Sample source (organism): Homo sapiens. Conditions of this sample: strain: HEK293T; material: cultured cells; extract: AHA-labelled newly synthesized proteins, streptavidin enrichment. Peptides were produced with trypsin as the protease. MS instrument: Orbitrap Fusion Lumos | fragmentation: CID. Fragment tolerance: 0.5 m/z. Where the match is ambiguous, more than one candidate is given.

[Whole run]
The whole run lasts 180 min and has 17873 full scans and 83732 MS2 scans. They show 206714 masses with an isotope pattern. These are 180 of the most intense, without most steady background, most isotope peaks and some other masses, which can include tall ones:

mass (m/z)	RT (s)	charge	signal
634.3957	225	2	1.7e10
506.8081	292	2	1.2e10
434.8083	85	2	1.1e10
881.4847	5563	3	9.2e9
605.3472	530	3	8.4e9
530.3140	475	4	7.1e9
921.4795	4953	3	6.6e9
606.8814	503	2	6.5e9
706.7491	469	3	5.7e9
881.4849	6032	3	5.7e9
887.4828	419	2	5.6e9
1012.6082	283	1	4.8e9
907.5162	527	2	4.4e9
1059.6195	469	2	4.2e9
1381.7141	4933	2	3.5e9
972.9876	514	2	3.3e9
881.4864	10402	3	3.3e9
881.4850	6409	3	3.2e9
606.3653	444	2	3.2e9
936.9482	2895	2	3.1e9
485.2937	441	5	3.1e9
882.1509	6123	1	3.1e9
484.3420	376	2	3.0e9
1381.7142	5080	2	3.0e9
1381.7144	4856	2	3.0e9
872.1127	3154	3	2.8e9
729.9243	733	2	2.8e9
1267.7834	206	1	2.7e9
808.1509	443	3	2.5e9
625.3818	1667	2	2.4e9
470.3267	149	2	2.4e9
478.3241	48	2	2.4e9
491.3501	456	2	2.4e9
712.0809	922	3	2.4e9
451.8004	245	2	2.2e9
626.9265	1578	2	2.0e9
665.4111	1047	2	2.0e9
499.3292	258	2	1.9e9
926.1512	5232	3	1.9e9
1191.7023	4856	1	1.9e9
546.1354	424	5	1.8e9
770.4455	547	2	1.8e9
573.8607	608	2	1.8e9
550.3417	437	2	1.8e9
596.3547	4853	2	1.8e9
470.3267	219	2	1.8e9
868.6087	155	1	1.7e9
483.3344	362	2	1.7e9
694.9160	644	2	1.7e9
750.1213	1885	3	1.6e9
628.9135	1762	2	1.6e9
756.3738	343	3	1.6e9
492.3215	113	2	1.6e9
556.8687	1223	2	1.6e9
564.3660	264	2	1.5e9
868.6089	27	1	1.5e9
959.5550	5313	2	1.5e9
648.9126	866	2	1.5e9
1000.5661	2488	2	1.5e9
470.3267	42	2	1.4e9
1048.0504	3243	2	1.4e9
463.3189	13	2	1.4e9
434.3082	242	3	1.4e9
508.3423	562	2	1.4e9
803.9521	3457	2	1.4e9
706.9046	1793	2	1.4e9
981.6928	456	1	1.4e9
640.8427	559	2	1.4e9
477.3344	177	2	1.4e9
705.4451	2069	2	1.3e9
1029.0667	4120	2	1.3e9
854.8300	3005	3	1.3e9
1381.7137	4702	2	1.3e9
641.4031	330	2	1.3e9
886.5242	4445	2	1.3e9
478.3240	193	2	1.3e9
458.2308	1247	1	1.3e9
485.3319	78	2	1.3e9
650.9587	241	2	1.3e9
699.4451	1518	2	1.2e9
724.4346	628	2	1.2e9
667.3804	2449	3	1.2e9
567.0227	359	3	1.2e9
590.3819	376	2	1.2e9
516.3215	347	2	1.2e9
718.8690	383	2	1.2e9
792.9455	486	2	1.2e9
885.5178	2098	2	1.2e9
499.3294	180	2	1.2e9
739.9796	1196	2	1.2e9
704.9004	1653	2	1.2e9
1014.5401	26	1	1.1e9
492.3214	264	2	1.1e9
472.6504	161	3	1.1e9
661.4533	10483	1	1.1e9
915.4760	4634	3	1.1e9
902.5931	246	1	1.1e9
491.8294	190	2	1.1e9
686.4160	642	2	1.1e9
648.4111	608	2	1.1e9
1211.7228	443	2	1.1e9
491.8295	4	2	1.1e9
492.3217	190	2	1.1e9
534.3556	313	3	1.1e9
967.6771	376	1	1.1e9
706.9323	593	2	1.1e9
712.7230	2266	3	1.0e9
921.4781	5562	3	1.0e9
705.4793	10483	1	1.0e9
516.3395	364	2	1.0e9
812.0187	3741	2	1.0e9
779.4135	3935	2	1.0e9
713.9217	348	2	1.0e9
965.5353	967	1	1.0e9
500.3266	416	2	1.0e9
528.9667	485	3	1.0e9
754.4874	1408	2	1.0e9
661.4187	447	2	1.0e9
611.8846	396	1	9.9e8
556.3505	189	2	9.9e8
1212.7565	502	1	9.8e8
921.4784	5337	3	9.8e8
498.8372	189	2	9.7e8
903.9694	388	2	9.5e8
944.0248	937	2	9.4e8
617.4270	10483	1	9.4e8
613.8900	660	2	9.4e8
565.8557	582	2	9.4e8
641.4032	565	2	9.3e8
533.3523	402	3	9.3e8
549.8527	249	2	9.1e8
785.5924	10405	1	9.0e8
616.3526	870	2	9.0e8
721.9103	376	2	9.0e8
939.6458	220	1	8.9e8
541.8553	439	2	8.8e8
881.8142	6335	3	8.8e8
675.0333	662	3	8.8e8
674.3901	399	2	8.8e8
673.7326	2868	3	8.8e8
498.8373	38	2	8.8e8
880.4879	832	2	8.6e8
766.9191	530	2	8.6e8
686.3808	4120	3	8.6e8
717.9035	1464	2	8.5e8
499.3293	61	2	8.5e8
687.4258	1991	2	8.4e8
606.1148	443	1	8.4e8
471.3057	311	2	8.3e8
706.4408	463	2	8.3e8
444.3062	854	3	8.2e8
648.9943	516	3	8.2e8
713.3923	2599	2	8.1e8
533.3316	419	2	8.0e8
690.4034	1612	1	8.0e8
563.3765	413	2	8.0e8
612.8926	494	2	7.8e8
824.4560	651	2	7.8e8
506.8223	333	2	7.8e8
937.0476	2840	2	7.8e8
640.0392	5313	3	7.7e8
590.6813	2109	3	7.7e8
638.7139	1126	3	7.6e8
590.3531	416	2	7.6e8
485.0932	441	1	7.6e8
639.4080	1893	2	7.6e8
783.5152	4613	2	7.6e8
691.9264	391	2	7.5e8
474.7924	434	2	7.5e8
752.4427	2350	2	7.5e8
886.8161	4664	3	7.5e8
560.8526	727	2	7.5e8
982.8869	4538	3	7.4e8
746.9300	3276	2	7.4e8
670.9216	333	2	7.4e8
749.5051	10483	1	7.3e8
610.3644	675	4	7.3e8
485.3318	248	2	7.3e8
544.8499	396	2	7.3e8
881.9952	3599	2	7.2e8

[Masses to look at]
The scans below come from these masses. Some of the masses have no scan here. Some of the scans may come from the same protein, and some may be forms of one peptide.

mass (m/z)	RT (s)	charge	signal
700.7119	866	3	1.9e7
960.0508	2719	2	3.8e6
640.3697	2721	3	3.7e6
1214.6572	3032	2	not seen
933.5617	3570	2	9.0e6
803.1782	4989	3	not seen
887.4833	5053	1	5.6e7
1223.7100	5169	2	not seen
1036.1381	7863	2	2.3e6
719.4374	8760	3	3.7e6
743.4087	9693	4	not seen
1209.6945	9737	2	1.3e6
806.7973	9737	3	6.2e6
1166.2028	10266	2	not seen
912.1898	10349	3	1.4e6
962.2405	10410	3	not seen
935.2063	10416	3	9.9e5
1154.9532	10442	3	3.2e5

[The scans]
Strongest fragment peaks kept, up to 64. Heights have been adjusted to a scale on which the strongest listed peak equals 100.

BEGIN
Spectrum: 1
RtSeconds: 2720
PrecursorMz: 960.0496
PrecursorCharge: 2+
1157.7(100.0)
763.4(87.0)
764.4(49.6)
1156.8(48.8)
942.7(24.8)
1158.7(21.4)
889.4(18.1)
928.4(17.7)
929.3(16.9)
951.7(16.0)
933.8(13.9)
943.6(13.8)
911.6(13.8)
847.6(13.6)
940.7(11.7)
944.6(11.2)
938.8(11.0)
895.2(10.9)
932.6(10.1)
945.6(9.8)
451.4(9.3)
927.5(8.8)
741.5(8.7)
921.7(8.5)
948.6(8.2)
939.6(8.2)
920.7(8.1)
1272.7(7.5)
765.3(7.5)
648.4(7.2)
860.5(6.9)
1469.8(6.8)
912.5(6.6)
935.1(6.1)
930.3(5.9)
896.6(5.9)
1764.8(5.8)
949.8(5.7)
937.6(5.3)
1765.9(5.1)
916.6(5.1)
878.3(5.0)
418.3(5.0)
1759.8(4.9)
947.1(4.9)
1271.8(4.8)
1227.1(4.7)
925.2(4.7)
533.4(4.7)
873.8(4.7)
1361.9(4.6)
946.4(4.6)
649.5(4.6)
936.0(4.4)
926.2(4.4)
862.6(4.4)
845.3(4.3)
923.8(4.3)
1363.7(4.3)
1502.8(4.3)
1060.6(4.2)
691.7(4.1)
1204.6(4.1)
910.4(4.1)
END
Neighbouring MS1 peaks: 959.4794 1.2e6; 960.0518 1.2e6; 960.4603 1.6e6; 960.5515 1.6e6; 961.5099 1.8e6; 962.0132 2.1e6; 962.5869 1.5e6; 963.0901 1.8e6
Fragment matches:
  451.4 y1
  1156.8 y8
  1271.8 y9
  418.3 b1
  533.4 b2
  648.4 b3
  763.4 b4
  860.5 b5
  847.6 y5-H2O
  764.4 b4+i
Matches:
1. [+304.2071]-LDDDPPPSTLLK[+304.2071] | near certain, 99%
Protein: Small ribosomal subunit protein uS15m (MRPS15, P82914)

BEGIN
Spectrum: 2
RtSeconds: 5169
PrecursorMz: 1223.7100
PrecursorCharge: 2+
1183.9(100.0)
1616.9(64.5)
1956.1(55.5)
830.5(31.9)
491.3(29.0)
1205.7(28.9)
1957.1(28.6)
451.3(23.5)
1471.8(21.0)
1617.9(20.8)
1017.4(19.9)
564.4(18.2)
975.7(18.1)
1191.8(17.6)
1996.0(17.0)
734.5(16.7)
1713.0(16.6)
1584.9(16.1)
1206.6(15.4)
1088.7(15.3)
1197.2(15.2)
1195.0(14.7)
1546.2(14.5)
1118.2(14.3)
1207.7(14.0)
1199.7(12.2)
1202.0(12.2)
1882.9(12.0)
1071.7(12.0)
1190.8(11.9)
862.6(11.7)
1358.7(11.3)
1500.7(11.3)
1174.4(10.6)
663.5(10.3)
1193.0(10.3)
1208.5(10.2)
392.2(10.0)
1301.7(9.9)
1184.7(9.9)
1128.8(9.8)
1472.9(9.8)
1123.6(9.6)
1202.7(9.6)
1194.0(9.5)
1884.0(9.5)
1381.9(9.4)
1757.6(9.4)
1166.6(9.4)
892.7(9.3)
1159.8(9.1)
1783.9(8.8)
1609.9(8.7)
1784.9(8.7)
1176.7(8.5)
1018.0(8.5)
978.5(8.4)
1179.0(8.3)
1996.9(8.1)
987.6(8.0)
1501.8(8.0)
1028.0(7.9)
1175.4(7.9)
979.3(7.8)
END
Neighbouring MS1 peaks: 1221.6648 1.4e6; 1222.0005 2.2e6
Fragment matches:
  451.3 y1
  564.4 y2
  663.5 y3
  734.5 y4
  862.6 y5
  975.7 y6
  1088.7 y7
  1616.9 y12
  1956.1 y15
  978.5 y15^2
  1028.0 y16^2
  392.2 b1
  491.3 b2
  830.5 b5
  1358.7 b10
  1471.8 b11
  1584.9 b12
  1713.0 b13
  1783.9 b14
  1882.9 b15
  1996.0 b16
  1071.7 y7-NH3
  1472.9 b11+i
  1617.9 y12+i
  1784.9 b14+i
  1884.0 b15+i
  1957.1 y15+i
  1996.9 b16+i
Matches:
1. [+304.2071]-SVPNQPSTNEILQAVLK[+304.2071] | near certain, 99%
Protein: Proteasome adapter and scaffold protein ECM29 (ECPAS, Q5VYK3)

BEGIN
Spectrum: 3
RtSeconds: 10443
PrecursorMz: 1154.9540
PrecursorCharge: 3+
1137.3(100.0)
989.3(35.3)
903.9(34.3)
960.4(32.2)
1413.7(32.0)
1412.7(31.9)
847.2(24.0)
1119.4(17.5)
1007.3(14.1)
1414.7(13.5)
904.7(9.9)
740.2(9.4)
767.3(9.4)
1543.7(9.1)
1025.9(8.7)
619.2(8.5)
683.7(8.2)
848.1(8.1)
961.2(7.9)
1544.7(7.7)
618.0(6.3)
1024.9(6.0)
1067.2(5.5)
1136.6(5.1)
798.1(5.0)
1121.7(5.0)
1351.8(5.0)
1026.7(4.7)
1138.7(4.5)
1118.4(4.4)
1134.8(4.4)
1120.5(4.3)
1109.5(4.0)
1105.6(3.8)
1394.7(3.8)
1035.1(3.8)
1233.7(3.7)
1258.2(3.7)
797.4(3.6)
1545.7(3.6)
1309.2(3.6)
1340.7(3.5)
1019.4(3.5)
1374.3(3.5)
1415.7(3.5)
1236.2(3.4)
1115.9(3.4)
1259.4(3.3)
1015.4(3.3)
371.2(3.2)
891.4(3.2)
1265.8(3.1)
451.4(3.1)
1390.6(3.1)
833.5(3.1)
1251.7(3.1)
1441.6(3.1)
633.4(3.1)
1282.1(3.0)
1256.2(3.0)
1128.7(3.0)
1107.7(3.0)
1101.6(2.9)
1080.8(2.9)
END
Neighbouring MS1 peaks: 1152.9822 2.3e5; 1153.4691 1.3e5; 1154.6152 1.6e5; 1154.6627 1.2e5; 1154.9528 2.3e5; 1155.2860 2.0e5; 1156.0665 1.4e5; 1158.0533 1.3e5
Fragment matches:
  833.5 y7
  1412.7 y12
  1543.7 y13
  633.4 b3
  683.7 b9^2
  740.2 b10^2
  847.2 b12^2
  903.9 b13^2
  960.4 b14^2
  1025.9 b15^2
  1265.8 b19^2
  1394.7 y12-H2O
  1413.7 y12+i
  1544.7 y13+i
Matches:
1. [+304.2071]-TVQLLLDFMLDVLLMPYGYVLNESQSR at M+1 | toss-up, 60%
Protein: Proteasome adapter and scaffold protein ECM29 (ECPAS, Q5VYK3), if the peptide is right

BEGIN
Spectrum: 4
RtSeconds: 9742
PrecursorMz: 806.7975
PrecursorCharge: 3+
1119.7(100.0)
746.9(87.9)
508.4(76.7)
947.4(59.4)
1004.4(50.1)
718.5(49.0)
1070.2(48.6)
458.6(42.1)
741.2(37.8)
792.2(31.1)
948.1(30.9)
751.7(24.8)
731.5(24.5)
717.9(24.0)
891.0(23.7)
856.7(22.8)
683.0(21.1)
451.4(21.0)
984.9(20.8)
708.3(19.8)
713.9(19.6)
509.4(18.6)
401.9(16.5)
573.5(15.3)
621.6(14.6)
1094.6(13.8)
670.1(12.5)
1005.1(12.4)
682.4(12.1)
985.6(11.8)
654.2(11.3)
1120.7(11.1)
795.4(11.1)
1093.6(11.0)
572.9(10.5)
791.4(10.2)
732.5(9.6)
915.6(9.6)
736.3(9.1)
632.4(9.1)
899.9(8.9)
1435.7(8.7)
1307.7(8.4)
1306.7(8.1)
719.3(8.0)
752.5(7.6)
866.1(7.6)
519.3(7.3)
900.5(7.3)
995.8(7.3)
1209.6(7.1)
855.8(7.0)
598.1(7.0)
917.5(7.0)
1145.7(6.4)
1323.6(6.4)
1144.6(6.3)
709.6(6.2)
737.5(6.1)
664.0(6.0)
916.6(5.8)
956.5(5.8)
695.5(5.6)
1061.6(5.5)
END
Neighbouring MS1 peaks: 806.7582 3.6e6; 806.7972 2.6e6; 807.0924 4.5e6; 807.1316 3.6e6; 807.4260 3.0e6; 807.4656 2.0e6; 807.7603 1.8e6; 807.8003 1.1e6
Fragment matches:
  451.4 y1
  508.4 y2
  621.6 y3
  708.3 y4
  670.1 y10^2
  751.7 y11^2
  917.5 b5
  1306.7 b8
  654.2 b8^2
  682.4 b9^2
  717.9 b10^2
  791.4 b11^2
  899.9 b13^2
  900.5 b5-NH3
  947.4 b14-H2O^2
  519.3 a2
  509.4 y2+i
  1307.7 b8+i
Matches:
1. [+304.2071]-ELQLEYLLGAFESLGK[+304.2071] | very likely, 90%
Protein: Proteasome adapter and scaffold protein ECM29 (ECPAS, Q5VYK3)

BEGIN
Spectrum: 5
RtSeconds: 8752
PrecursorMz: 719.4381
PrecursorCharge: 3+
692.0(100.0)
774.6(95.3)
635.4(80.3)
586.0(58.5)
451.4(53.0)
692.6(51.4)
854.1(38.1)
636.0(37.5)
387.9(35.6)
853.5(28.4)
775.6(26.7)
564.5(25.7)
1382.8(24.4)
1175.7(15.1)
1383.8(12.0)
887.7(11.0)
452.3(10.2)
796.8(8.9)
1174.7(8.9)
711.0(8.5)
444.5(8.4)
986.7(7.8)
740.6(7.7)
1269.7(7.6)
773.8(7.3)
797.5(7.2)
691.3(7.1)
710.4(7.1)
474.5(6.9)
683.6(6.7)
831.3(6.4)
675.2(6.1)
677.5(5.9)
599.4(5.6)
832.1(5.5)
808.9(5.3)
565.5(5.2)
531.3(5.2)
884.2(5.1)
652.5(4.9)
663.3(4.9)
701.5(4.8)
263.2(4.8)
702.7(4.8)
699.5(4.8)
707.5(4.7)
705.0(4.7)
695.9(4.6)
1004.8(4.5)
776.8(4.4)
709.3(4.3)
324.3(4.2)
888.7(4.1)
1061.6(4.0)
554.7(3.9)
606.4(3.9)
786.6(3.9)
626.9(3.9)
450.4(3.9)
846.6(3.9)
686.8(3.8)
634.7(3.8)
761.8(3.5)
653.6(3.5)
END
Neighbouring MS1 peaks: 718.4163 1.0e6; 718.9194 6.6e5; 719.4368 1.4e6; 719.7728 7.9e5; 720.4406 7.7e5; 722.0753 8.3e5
Fragment matches:
  451.4 y1
  564.5 y2
  677.5 y3
  774.6 y4
  387.9 y4^2
  887.7 y5
  444.5 y5^2
  986.7 y6
  709.3 b3
  586.0 b7^2
  1269.7 b8
  635.4 b8^2
  1382.8 b9
  692.0 b9^2
  740.6 b10^2
  796.8 b11^2
  853.5 b12^2 or y12^2
  565.5 y2+i
  775.6 y4+i
  888.7 y5+i
  1383.8 b9+i
Matches:
1. [+304.2071]-FQEFSNIVIPLIK[+304.2071] | near certain, 99%
Protein: Proteasome adapter and scaffold protein ECM29 (ECPAS, Q5VYK3)

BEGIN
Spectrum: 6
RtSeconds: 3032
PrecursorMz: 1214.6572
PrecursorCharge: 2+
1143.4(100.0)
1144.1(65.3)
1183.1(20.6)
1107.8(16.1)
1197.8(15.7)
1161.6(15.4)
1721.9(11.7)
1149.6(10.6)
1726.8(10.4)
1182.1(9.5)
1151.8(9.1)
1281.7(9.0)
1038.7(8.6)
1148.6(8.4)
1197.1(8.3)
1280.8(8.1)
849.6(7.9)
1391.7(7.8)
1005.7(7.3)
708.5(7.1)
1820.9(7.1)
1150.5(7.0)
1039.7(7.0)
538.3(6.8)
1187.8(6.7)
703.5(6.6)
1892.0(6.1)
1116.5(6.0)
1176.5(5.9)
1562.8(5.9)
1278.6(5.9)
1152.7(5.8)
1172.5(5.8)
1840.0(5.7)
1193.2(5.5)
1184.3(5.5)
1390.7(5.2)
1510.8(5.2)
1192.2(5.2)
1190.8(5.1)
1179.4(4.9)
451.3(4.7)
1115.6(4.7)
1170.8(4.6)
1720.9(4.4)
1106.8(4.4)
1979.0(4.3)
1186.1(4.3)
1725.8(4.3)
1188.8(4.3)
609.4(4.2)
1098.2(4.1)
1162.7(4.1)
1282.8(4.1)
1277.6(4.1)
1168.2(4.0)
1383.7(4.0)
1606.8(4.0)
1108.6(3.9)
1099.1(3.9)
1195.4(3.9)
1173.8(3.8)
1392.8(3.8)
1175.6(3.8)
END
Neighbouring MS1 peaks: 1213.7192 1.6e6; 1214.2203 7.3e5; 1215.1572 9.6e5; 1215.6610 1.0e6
Fragment matches:
  451.3 y1
  538.3 y2
  609.4 y3
  708.5 y4
  1038.7 y7
  1151.8 y8
  1280.8 y9
  1725.8 y13
  703.5 b4
  1148.6 b8
  1277.6 b9
  1390.7 b10
  1720.9 b13
  1820.9 y14-H2O
  1005.7 a7
  1039.7 y7+i
  1152.7 y8+i
Matches:
1. [+304.2071]-VSVLSENDELSQDVASK[+304.2071] | very likely, 90%
Protein: Proteasome adapter and scaffold protein ECM29 (ECPAS, Q5VYK3)

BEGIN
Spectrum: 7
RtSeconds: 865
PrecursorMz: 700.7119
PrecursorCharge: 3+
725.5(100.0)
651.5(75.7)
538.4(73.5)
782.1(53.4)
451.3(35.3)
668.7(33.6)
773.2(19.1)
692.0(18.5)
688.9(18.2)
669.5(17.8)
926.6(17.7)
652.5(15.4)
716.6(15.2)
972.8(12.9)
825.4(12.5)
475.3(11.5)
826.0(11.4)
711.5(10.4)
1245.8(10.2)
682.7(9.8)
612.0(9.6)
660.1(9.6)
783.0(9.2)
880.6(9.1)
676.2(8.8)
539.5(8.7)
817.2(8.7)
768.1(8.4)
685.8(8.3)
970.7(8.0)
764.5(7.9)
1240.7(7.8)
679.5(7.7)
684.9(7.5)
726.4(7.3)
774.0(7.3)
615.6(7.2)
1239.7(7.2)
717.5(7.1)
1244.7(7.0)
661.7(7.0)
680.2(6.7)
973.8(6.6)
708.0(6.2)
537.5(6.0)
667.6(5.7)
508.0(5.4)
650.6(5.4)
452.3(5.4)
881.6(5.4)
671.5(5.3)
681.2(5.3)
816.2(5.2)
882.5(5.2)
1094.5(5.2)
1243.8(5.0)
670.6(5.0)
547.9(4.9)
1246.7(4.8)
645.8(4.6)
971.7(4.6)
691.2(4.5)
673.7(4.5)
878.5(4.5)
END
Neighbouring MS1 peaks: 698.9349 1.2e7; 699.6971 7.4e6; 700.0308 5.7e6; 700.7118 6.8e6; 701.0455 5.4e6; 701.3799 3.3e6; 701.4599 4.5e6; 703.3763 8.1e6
Fragment matches:
  451.3 y1
  538.4 y2
  651.5 y3
  764.5 y4
  878.5 y5
  688.9 y9^2
  1094.5 b10
  547.9 b10^2
  612.0 b11^2
  668.7 b12^2
  725.5 b13^2
  782.1 b14^2
  825.4 b15^2
  660.1 b12-H2O^2
  716.6 b13-H2O^2
  452.3 y1+i
  539.5 y2+i
  652.5 y3+i
Matches:
1. LGHAETDEQLQNIISK[+304.2071] | near certain, 99%
Protein: Proteasome adapter and scaffold protein ECM29 (ECPAS, Q5VYK3)

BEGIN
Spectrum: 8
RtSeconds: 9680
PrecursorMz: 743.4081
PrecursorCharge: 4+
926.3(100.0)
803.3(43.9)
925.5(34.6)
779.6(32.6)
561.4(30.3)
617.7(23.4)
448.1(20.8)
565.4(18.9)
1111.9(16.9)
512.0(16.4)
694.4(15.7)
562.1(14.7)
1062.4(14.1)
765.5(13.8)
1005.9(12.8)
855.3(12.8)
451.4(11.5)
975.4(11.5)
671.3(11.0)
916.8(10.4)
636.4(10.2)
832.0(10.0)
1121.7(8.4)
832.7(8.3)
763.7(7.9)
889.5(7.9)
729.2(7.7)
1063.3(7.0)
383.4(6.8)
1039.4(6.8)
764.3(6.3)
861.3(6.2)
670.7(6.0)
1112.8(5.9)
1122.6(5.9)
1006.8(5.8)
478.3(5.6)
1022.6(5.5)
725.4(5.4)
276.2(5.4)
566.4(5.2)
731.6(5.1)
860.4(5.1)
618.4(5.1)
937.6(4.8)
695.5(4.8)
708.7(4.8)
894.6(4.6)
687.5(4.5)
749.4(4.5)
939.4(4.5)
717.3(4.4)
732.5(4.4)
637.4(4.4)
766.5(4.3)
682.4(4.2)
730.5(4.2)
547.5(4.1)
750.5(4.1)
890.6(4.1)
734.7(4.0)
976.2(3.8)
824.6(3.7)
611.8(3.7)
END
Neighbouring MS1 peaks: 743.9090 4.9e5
Fragment matches:
  276.2 y2
  478.3 y4
  636.4 y6
  749.4 y7
  925.5 y17^2
  617.7 y17^3
  975.4 y18^2
  694.4 b3
  765.5 b4
  894.6 b5
  1022.6 b6
  512.0 b6^2
  1121.7 b7
  561.4 b7^2
  1005.9 b15^2
  1062.4 b16^2
  1111.9 b17^2
  565.4 b2 or y5
  637.4 y6+i
  695.5 b3+i
  766.5 b4+i
  1122.6 b7+i
Matches:
1. [+304.2071]-FIEAEQVPELEAVLHLVIASSDTR | near certain, 99%
Protein: Proteasome adapter and scaffold protein ECM29 (ECPAS, Q5VYK3)

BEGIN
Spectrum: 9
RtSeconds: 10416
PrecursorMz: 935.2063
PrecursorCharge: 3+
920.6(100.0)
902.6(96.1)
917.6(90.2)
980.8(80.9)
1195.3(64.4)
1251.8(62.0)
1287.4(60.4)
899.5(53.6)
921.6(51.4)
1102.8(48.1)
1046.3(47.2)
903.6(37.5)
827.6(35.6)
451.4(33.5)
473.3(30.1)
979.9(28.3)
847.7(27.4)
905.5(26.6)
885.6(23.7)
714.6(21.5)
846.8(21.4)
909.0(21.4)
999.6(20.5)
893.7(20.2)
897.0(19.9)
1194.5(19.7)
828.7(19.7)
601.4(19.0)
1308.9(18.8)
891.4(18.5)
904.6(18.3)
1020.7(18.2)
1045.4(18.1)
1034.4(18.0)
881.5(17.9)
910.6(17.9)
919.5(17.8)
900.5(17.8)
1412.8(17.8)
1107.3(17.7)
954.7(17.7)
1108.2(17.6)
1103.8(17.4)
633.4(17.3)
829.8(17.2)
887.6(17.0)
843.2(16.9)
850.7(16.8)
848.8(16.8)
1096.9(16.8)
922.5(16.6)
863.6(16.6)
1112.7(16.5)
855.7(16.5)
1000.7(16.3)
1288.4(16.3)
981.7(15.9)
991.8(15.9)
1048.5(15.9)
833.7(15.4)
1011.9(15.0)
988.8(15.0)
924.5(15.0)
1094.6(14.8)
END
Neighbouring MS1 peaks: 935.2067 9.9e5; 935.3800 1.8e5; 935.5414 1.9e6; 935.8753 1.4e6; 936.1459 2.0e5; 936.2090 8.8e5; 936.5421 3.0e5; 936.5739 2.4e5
Fragment matches:
  473.3 y5
  601.4 y6
  714.6 y7
  827.6 y8
  999.6 y10
  1112.7 y11
  1048.5 y20^2
  920.6 b6
  846.8 b13^2
  881.5 y9-NH3
  902.6 b6-H2O
  828.7 y8+i
  903.6 b6-H2O+i
  921.6 b6+i
  1000.7 y10+i
Matches:
1. [+304.2071]-QTSSLVPPYLGMILTALLQGLAGR | very likely, 90%
Protein: Proteasome adapter and scaffold protein ECM29 (ECPAS, Q5VYK3)

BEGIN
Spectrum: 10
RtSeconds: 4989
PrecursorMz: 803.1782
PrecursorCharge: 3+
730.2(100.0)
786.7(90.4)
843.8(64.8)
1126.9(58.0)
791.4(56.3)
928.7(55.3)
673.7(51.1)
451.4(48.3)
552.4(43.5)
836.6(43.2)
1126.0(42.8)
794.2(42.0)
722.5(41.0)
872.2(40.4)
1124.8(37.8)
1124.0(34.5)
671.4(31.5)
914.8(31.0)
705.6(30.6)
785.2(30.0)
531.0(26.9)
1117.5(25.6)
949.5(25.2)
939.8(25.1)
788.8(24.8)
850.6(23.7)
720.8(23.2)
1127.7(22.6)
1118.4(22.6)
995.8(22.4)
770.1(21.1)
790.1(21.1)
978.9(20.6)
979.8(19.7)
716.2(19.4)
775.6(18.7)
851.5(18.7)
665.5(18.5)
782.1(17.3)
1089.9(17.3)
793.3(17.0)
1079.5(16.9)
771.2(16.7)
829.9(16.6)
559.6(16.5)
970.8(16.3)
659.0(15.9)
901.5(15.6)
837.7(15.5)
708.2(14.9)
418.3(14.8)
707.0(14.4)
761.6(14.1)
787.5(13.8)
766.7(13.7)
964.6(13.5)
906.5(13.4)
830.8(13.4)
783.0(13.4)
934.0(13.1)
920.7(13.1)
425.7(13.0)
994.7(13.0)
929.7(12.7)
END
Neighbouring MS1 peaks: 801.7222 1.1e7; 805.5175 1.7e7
Fragment matches:
  451.4 y1
  552.4 y2
  665.5 y3
  722.5 y4
  836.6 y5
  949.5 y6
  995.8 y13^2
  418.3 b1
  850.6 b2
  531.0 b4^2
  559.6 b5^2
  673.7 b7^2
  730.2 b8^2
  786.7 b9^2
  843.8 b10^2
  872.2 b11^2
  928.7 b12^2
  837.7 y5+i
Matches:
1. [+304.2071]-IK[+304.2071]PLGPMLLNGLTK[+304.2071] | near certain, 99%
Protein: Proteasome adapter and scaffold protein ECM29 (ECPAS, Q5VYK3)

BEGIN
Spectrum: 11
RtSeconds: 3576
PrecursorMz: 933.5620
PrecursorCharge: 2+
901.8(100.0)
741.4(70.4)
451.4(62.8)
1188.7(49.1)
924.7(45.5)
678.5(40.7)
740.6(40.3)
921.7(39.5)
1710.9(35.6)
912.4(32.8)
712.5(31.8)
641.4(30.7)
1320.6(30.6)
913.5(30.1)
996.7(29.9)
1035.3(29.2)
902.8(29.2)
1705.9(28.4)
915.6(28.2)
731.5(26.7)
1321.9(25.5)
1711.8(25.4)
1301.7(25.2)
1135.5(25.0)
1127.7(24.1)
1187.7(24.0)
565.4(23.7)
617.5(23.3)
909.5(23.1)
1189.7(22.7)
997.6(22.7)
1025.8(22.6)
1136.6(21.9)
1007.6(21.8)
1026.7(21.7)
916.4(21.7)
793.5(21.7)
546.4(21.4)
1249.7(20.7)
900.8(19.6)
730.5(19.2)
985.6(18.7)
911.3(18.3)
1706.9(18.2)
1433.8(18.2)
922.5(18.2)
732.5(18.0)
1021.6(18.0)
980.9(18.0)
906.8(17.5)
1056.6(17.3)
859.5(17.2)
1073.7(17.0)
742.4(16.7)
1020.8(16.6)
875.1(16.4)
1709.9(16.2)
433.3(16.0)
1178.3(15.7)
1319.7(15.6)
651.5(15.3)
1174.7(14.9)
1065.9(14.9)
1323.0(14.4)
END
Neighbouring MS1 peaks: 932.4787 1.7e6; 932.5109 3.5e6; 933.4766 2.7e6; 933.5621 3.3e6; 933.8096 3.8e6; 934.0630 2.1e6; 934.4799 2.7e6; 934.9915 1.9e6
Fragment matches:
  451.4 y1
  565.4 y2
  678.5 y3
  793.5 y4
  906.8 y5
  1007.6 y6
  1249.7 y8
  1320.6 y9
  1433.8 y10
  546.4 b2
  617.5 b3
  730.5 b4
  859.5 b5
  1073.7 b7
  1188.7 b8
  1301.7 b9
  712.5 b4-H2O
  1056.6 b7-NH3
  433.3 b1 or y1-H2O
  924.7 precursor-H2O^2
  1189.7 b8+i
Matches:
1. [+304.2071]-QLALETIDINK[+304.2071] | near certain, 99%
Protein: Splicing factor 3A subunit 2 (SF3A2, Q15428)

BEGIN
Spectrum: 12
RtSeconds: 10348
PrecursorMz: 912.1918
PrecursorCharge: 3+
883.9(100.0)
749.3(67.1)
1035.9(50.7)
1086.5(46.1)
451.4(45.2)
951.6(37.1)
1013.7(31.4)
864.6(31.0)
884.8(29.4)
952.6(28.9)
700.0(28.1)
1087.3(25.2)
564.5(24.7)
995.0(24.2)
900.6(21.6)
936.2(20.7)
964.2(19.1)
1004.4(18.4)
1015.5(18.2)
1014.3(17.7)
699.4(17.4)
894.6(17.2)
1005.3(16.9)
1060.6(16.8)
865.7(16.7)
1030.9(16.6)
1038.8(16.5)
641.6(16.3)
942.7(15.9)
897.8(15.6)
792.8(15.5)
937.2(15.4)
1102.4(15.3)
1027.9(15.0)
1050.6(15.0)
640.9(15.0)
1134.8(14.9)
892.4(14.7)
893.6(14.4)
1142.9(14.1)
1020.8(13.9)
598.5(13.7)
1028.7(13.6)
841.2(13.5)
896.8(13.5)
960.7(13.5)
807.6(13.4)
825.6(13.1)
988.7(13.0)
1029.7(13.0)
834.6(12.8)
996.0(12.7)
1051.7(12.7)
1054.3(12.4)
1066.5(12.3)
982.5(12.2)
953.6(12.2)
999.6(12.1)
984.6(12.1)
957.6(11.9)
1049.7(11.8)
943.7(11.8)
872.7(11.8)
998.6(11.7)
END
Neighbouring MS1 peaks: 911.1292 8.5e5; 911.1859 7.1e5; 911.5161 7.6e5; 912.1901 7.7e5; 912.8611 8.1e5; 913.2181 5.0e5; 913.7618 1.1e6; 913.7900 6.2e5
Fragment matches:
  451.4 y1
  564.5 y2
  807.6 y4
  864.6 y5
  951.6 y6
  1050.6 y7
  699.4 b10^2
  749.3 b11^2
  792.8 b12^2
  936.2 b15^2
  1086.5 b18^2
  883.9 b14-H2O^2
  865.7 y5+i
  952.6 y6+i
  1051.7 y7+i
Matches:
1. [+304.2071]-ELAALFYSVVVSTVSGNELK[+304.2071] | very likely, 90%
Protein: Proteasome adapter and scaffold protein ECM29 (ECPAS, Q5VYK3)

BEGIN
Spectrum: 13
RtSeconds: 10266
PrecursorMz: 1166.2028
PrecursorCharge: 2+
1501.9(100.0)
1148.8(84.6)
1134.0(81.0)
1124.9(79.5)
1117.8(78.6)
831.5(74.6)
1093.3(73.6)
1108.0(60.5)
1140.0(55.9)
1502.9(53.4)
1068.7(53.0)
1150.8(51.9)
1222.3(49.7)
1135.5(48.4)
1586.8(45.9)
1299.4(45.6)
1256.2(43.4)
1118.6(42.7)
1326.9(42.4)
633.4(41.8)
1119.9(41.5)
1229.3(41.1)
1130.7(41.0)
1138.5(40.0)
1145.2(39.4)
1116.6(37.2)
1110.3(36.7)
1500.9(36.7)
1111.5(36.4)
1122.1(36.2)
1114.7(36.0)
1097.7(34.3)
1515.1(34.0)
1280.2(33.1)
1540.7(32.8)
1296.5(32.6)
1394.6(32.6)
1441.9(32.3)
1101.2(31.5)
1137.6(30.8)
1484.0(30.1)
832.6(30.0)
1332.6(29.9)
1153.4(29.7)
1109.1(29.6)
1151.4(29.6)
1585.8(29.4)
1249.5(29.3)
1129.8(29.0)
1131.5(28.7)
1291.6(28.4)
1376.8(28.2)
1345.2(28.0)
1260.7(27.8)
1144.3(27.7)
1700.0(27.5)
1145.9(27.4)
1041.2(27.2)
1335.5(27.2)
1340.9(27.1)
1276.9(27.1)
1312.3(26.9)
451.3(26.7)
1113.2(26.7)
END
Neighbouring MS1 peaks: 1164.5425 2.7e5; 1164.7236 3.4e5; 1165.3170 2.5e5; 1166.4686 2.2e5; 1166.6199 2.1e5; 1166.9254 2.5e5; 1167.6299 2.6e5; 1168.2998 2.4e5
Fragment matches:
  451.3 y1
  1500.9 y10
  633.4 b3
  831.5 b5
  1114.7 b7
  1326.9 b9
  1441.9 b10
  832.6 b5+i
Matches:
1. [+304.2071]-VNDVVPWVLDVILNK[+304.2071] | very likely, 90%
Protein: Proteasome adapter and scaffold protein ECM29 (ECPAS, Q5VYK3)

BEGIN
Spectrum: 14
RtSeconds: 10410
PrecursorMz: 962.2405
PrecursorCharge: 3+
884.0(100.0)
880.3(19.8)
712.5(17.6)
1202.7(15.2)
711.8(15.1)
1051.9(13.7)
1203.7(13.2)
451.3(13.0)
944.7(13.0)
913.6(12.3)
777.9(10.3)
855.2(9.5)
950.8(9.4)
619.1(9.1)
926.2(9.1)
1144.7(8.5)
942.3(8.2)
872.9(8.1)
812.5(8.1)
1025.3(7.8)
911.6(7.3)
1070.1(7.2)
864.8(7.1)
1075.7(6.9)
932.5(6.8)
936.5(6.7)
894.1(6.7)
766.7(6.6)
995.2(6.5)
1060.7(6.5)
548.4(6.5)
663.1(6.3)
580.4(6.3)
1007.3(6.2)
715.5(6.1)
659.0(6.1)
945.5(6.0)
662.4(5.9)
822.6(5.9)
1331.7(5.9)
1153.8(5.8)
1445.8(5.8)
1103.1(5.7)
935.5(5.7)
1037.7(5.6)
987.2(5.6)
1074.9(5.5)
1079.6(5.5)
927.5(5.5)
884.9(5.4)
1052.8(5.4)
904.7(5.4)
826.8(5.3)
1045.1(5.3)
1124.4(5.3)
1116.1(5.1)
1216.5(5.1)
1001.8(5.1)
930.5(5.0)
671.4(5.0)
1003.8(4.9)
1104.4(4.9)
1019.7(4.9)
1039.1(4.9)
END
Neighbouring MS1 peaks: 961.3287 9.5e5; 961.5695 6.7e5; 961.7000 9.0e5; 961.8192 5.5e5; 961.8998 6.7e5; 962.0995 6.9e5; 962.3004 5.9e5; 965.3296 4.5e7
Fragment matches:
  1202.7 y10
  1331.7 y11
  872.9 y15^2
  812.5 b5
  777.9 b12^2
  1060.7 b17^2
  1051.9 b17-H2O^2
  1203.7 y10+i
Matches:
1. [+304.2071]-LIPALLESLSVLEPQVLNYLSLR | toss-up, 60%
Protein: Proteasome adapter and scaffold protein ECM29 (ECPAS, Q5VYK3), if the peptide is right

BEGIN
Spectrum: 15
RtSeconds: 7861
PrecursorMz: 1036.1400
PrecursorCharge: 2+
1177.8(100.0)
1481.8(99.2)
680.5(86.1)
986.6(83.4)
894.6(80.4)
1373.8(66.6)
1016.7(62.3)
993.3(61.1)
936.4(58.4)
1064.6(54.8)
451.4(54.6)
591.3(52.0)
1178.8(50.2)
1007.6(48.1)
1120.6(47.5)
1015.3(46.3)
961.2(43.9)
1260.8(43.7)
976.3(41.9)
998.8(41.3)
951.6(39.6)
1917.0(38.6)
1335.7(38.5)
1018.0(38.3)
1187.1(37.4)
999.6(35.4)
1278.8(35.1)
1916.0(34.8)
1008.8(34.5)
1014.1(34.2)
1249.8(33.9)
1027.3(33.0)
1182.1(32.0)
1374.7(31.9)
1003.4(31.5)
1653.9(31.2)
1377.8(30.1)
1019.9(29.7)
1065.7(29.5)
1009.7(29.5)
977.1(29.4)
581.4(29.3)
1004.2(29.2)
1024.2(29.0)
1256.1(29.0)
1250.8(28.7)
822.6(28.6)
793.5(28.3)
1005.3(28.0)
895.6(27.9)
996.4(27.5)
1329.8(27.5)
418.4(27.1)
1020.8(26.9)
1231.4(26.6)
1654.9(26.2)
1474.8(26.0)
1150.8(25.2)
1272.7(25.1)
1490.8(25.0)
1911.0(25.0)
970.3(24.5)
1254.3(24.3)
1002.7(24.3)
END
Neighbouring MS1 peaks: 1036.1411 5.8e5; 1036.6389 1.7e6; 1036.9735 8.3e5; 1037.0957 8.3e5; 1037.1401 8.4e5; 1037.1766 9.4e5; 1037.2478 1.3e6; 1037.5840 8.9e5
Fragment matches:
  451.4 y1
  680.5 y3
  793.5 y4
  894.6 y5
  1007.6 y6
  1120.6 y7
  1249.8 y8
  1377.8 y9
  1490.8 y10
  1653.9 y11
  418.4 b1
  581.4 b2
  822.6 b4
  951.6 b5
  1064.6 b6
  1177.8 b7
  1278.8 b8
  1260.8 b8-H2O
  1027.3 precursor-H2O^2
  895.6 y5+i
  1008.8 y6+i
  1065.7 b6+i
  1178.8 b7+i
  1250.8 y8+i
  1654.9 y11+i
Matches:
1. [+304.2071]-LYLQELITITQK[+304.2071] | very likely, 90%
Protein: Proteasome adapter and scaffold protein ECM29 (ECPAS, Q5VYK3)

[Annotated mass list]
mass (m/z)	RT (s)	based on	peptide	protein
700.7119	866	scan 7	LGHAETDEQLQNIISK[+304.2071]	ECPAS
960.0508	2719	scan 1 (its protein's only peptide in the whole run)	[+304.2071]-LDDDPPPSTLLK[+304.2071]	MRPS15 (rests on one peptide)
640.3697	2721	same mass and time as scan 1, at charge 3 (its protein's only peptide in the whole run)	[+304.2071]-LDDDPPPSTLLK[+304.2071]	MRPS15 (rests on one peptide)
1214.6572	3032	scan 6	[+304.2071]-VSVLSENDELSQDVASK[+304.2071]	ECPAS
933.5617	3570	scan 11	[+304.2071]-QLALETIDINK[+304.2071]	SF3A2
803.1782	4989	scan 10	[+304.2071]-IK[+304.2071]PLGPMLLNGLTK[+304.2071]	ECPAS
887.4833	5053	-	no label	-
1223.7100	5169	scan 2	[+304.2071]-SVPNQPSTNEILQAVLK[+304.2071]	ECPAS
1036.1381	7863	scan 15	[+304.2071]-LYLQELITITQK[+304.2071]	ECPAS
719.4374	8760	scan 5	[+304.2071]-FQEFSNIVIPLIK[+304.2071]	ECPAS
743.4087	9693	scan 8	[+304.2071]-FIEAEQVPELEAVLHLVIASSDTR	ECPAS
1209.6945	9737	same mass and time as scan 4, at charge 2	[+304.2071]-ELQLEYLLGAFESLGK[+304.2071]	ECPAS
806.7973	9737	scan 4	[+304.2071]-ELQLEYLLGAFESLGK[+304.2071]	ECPAS
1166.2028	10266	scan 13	[+304.2071]-VNDVVPWVLDVILNK[+304.2071]	ECPAS
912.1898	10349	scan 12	[+304.2071]-ELAALFYSVVVSTVSGNELK[+304.2071]	ECPAS
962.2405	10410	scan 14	[+304.2071]-LIPALLESLSVLEPQVLNYLSLR (uncertain)	ECPAS, if the peptide is right
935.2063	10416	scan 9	[+304.2071]-QTSSLVPPYLGMILTALLQGLAGR	ECPAS
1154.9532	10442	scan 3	[+304.2071]-TVQLLLDFMLDVLLMPYGYVLNESQSR at M+1 (uncertain)	ECPAS, if the peptide is right

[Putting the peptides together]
- Scans 2, 4, 5, 6, 7, 8, 9, 10, 12, 13 and 15: 11 peptides of Proteasome adapter and scaffold protein ECM29 (ECPAS, Q5VYK3). These scans cover residues 23-38, 250-273, 391-404, 711-730, 935-949, 991-1007, 1523-1534, 1557-1580, 1606-1622, 1651-1663 and 1686-1701 of its 1845 residues. Scans 3 and 14 may belong here too.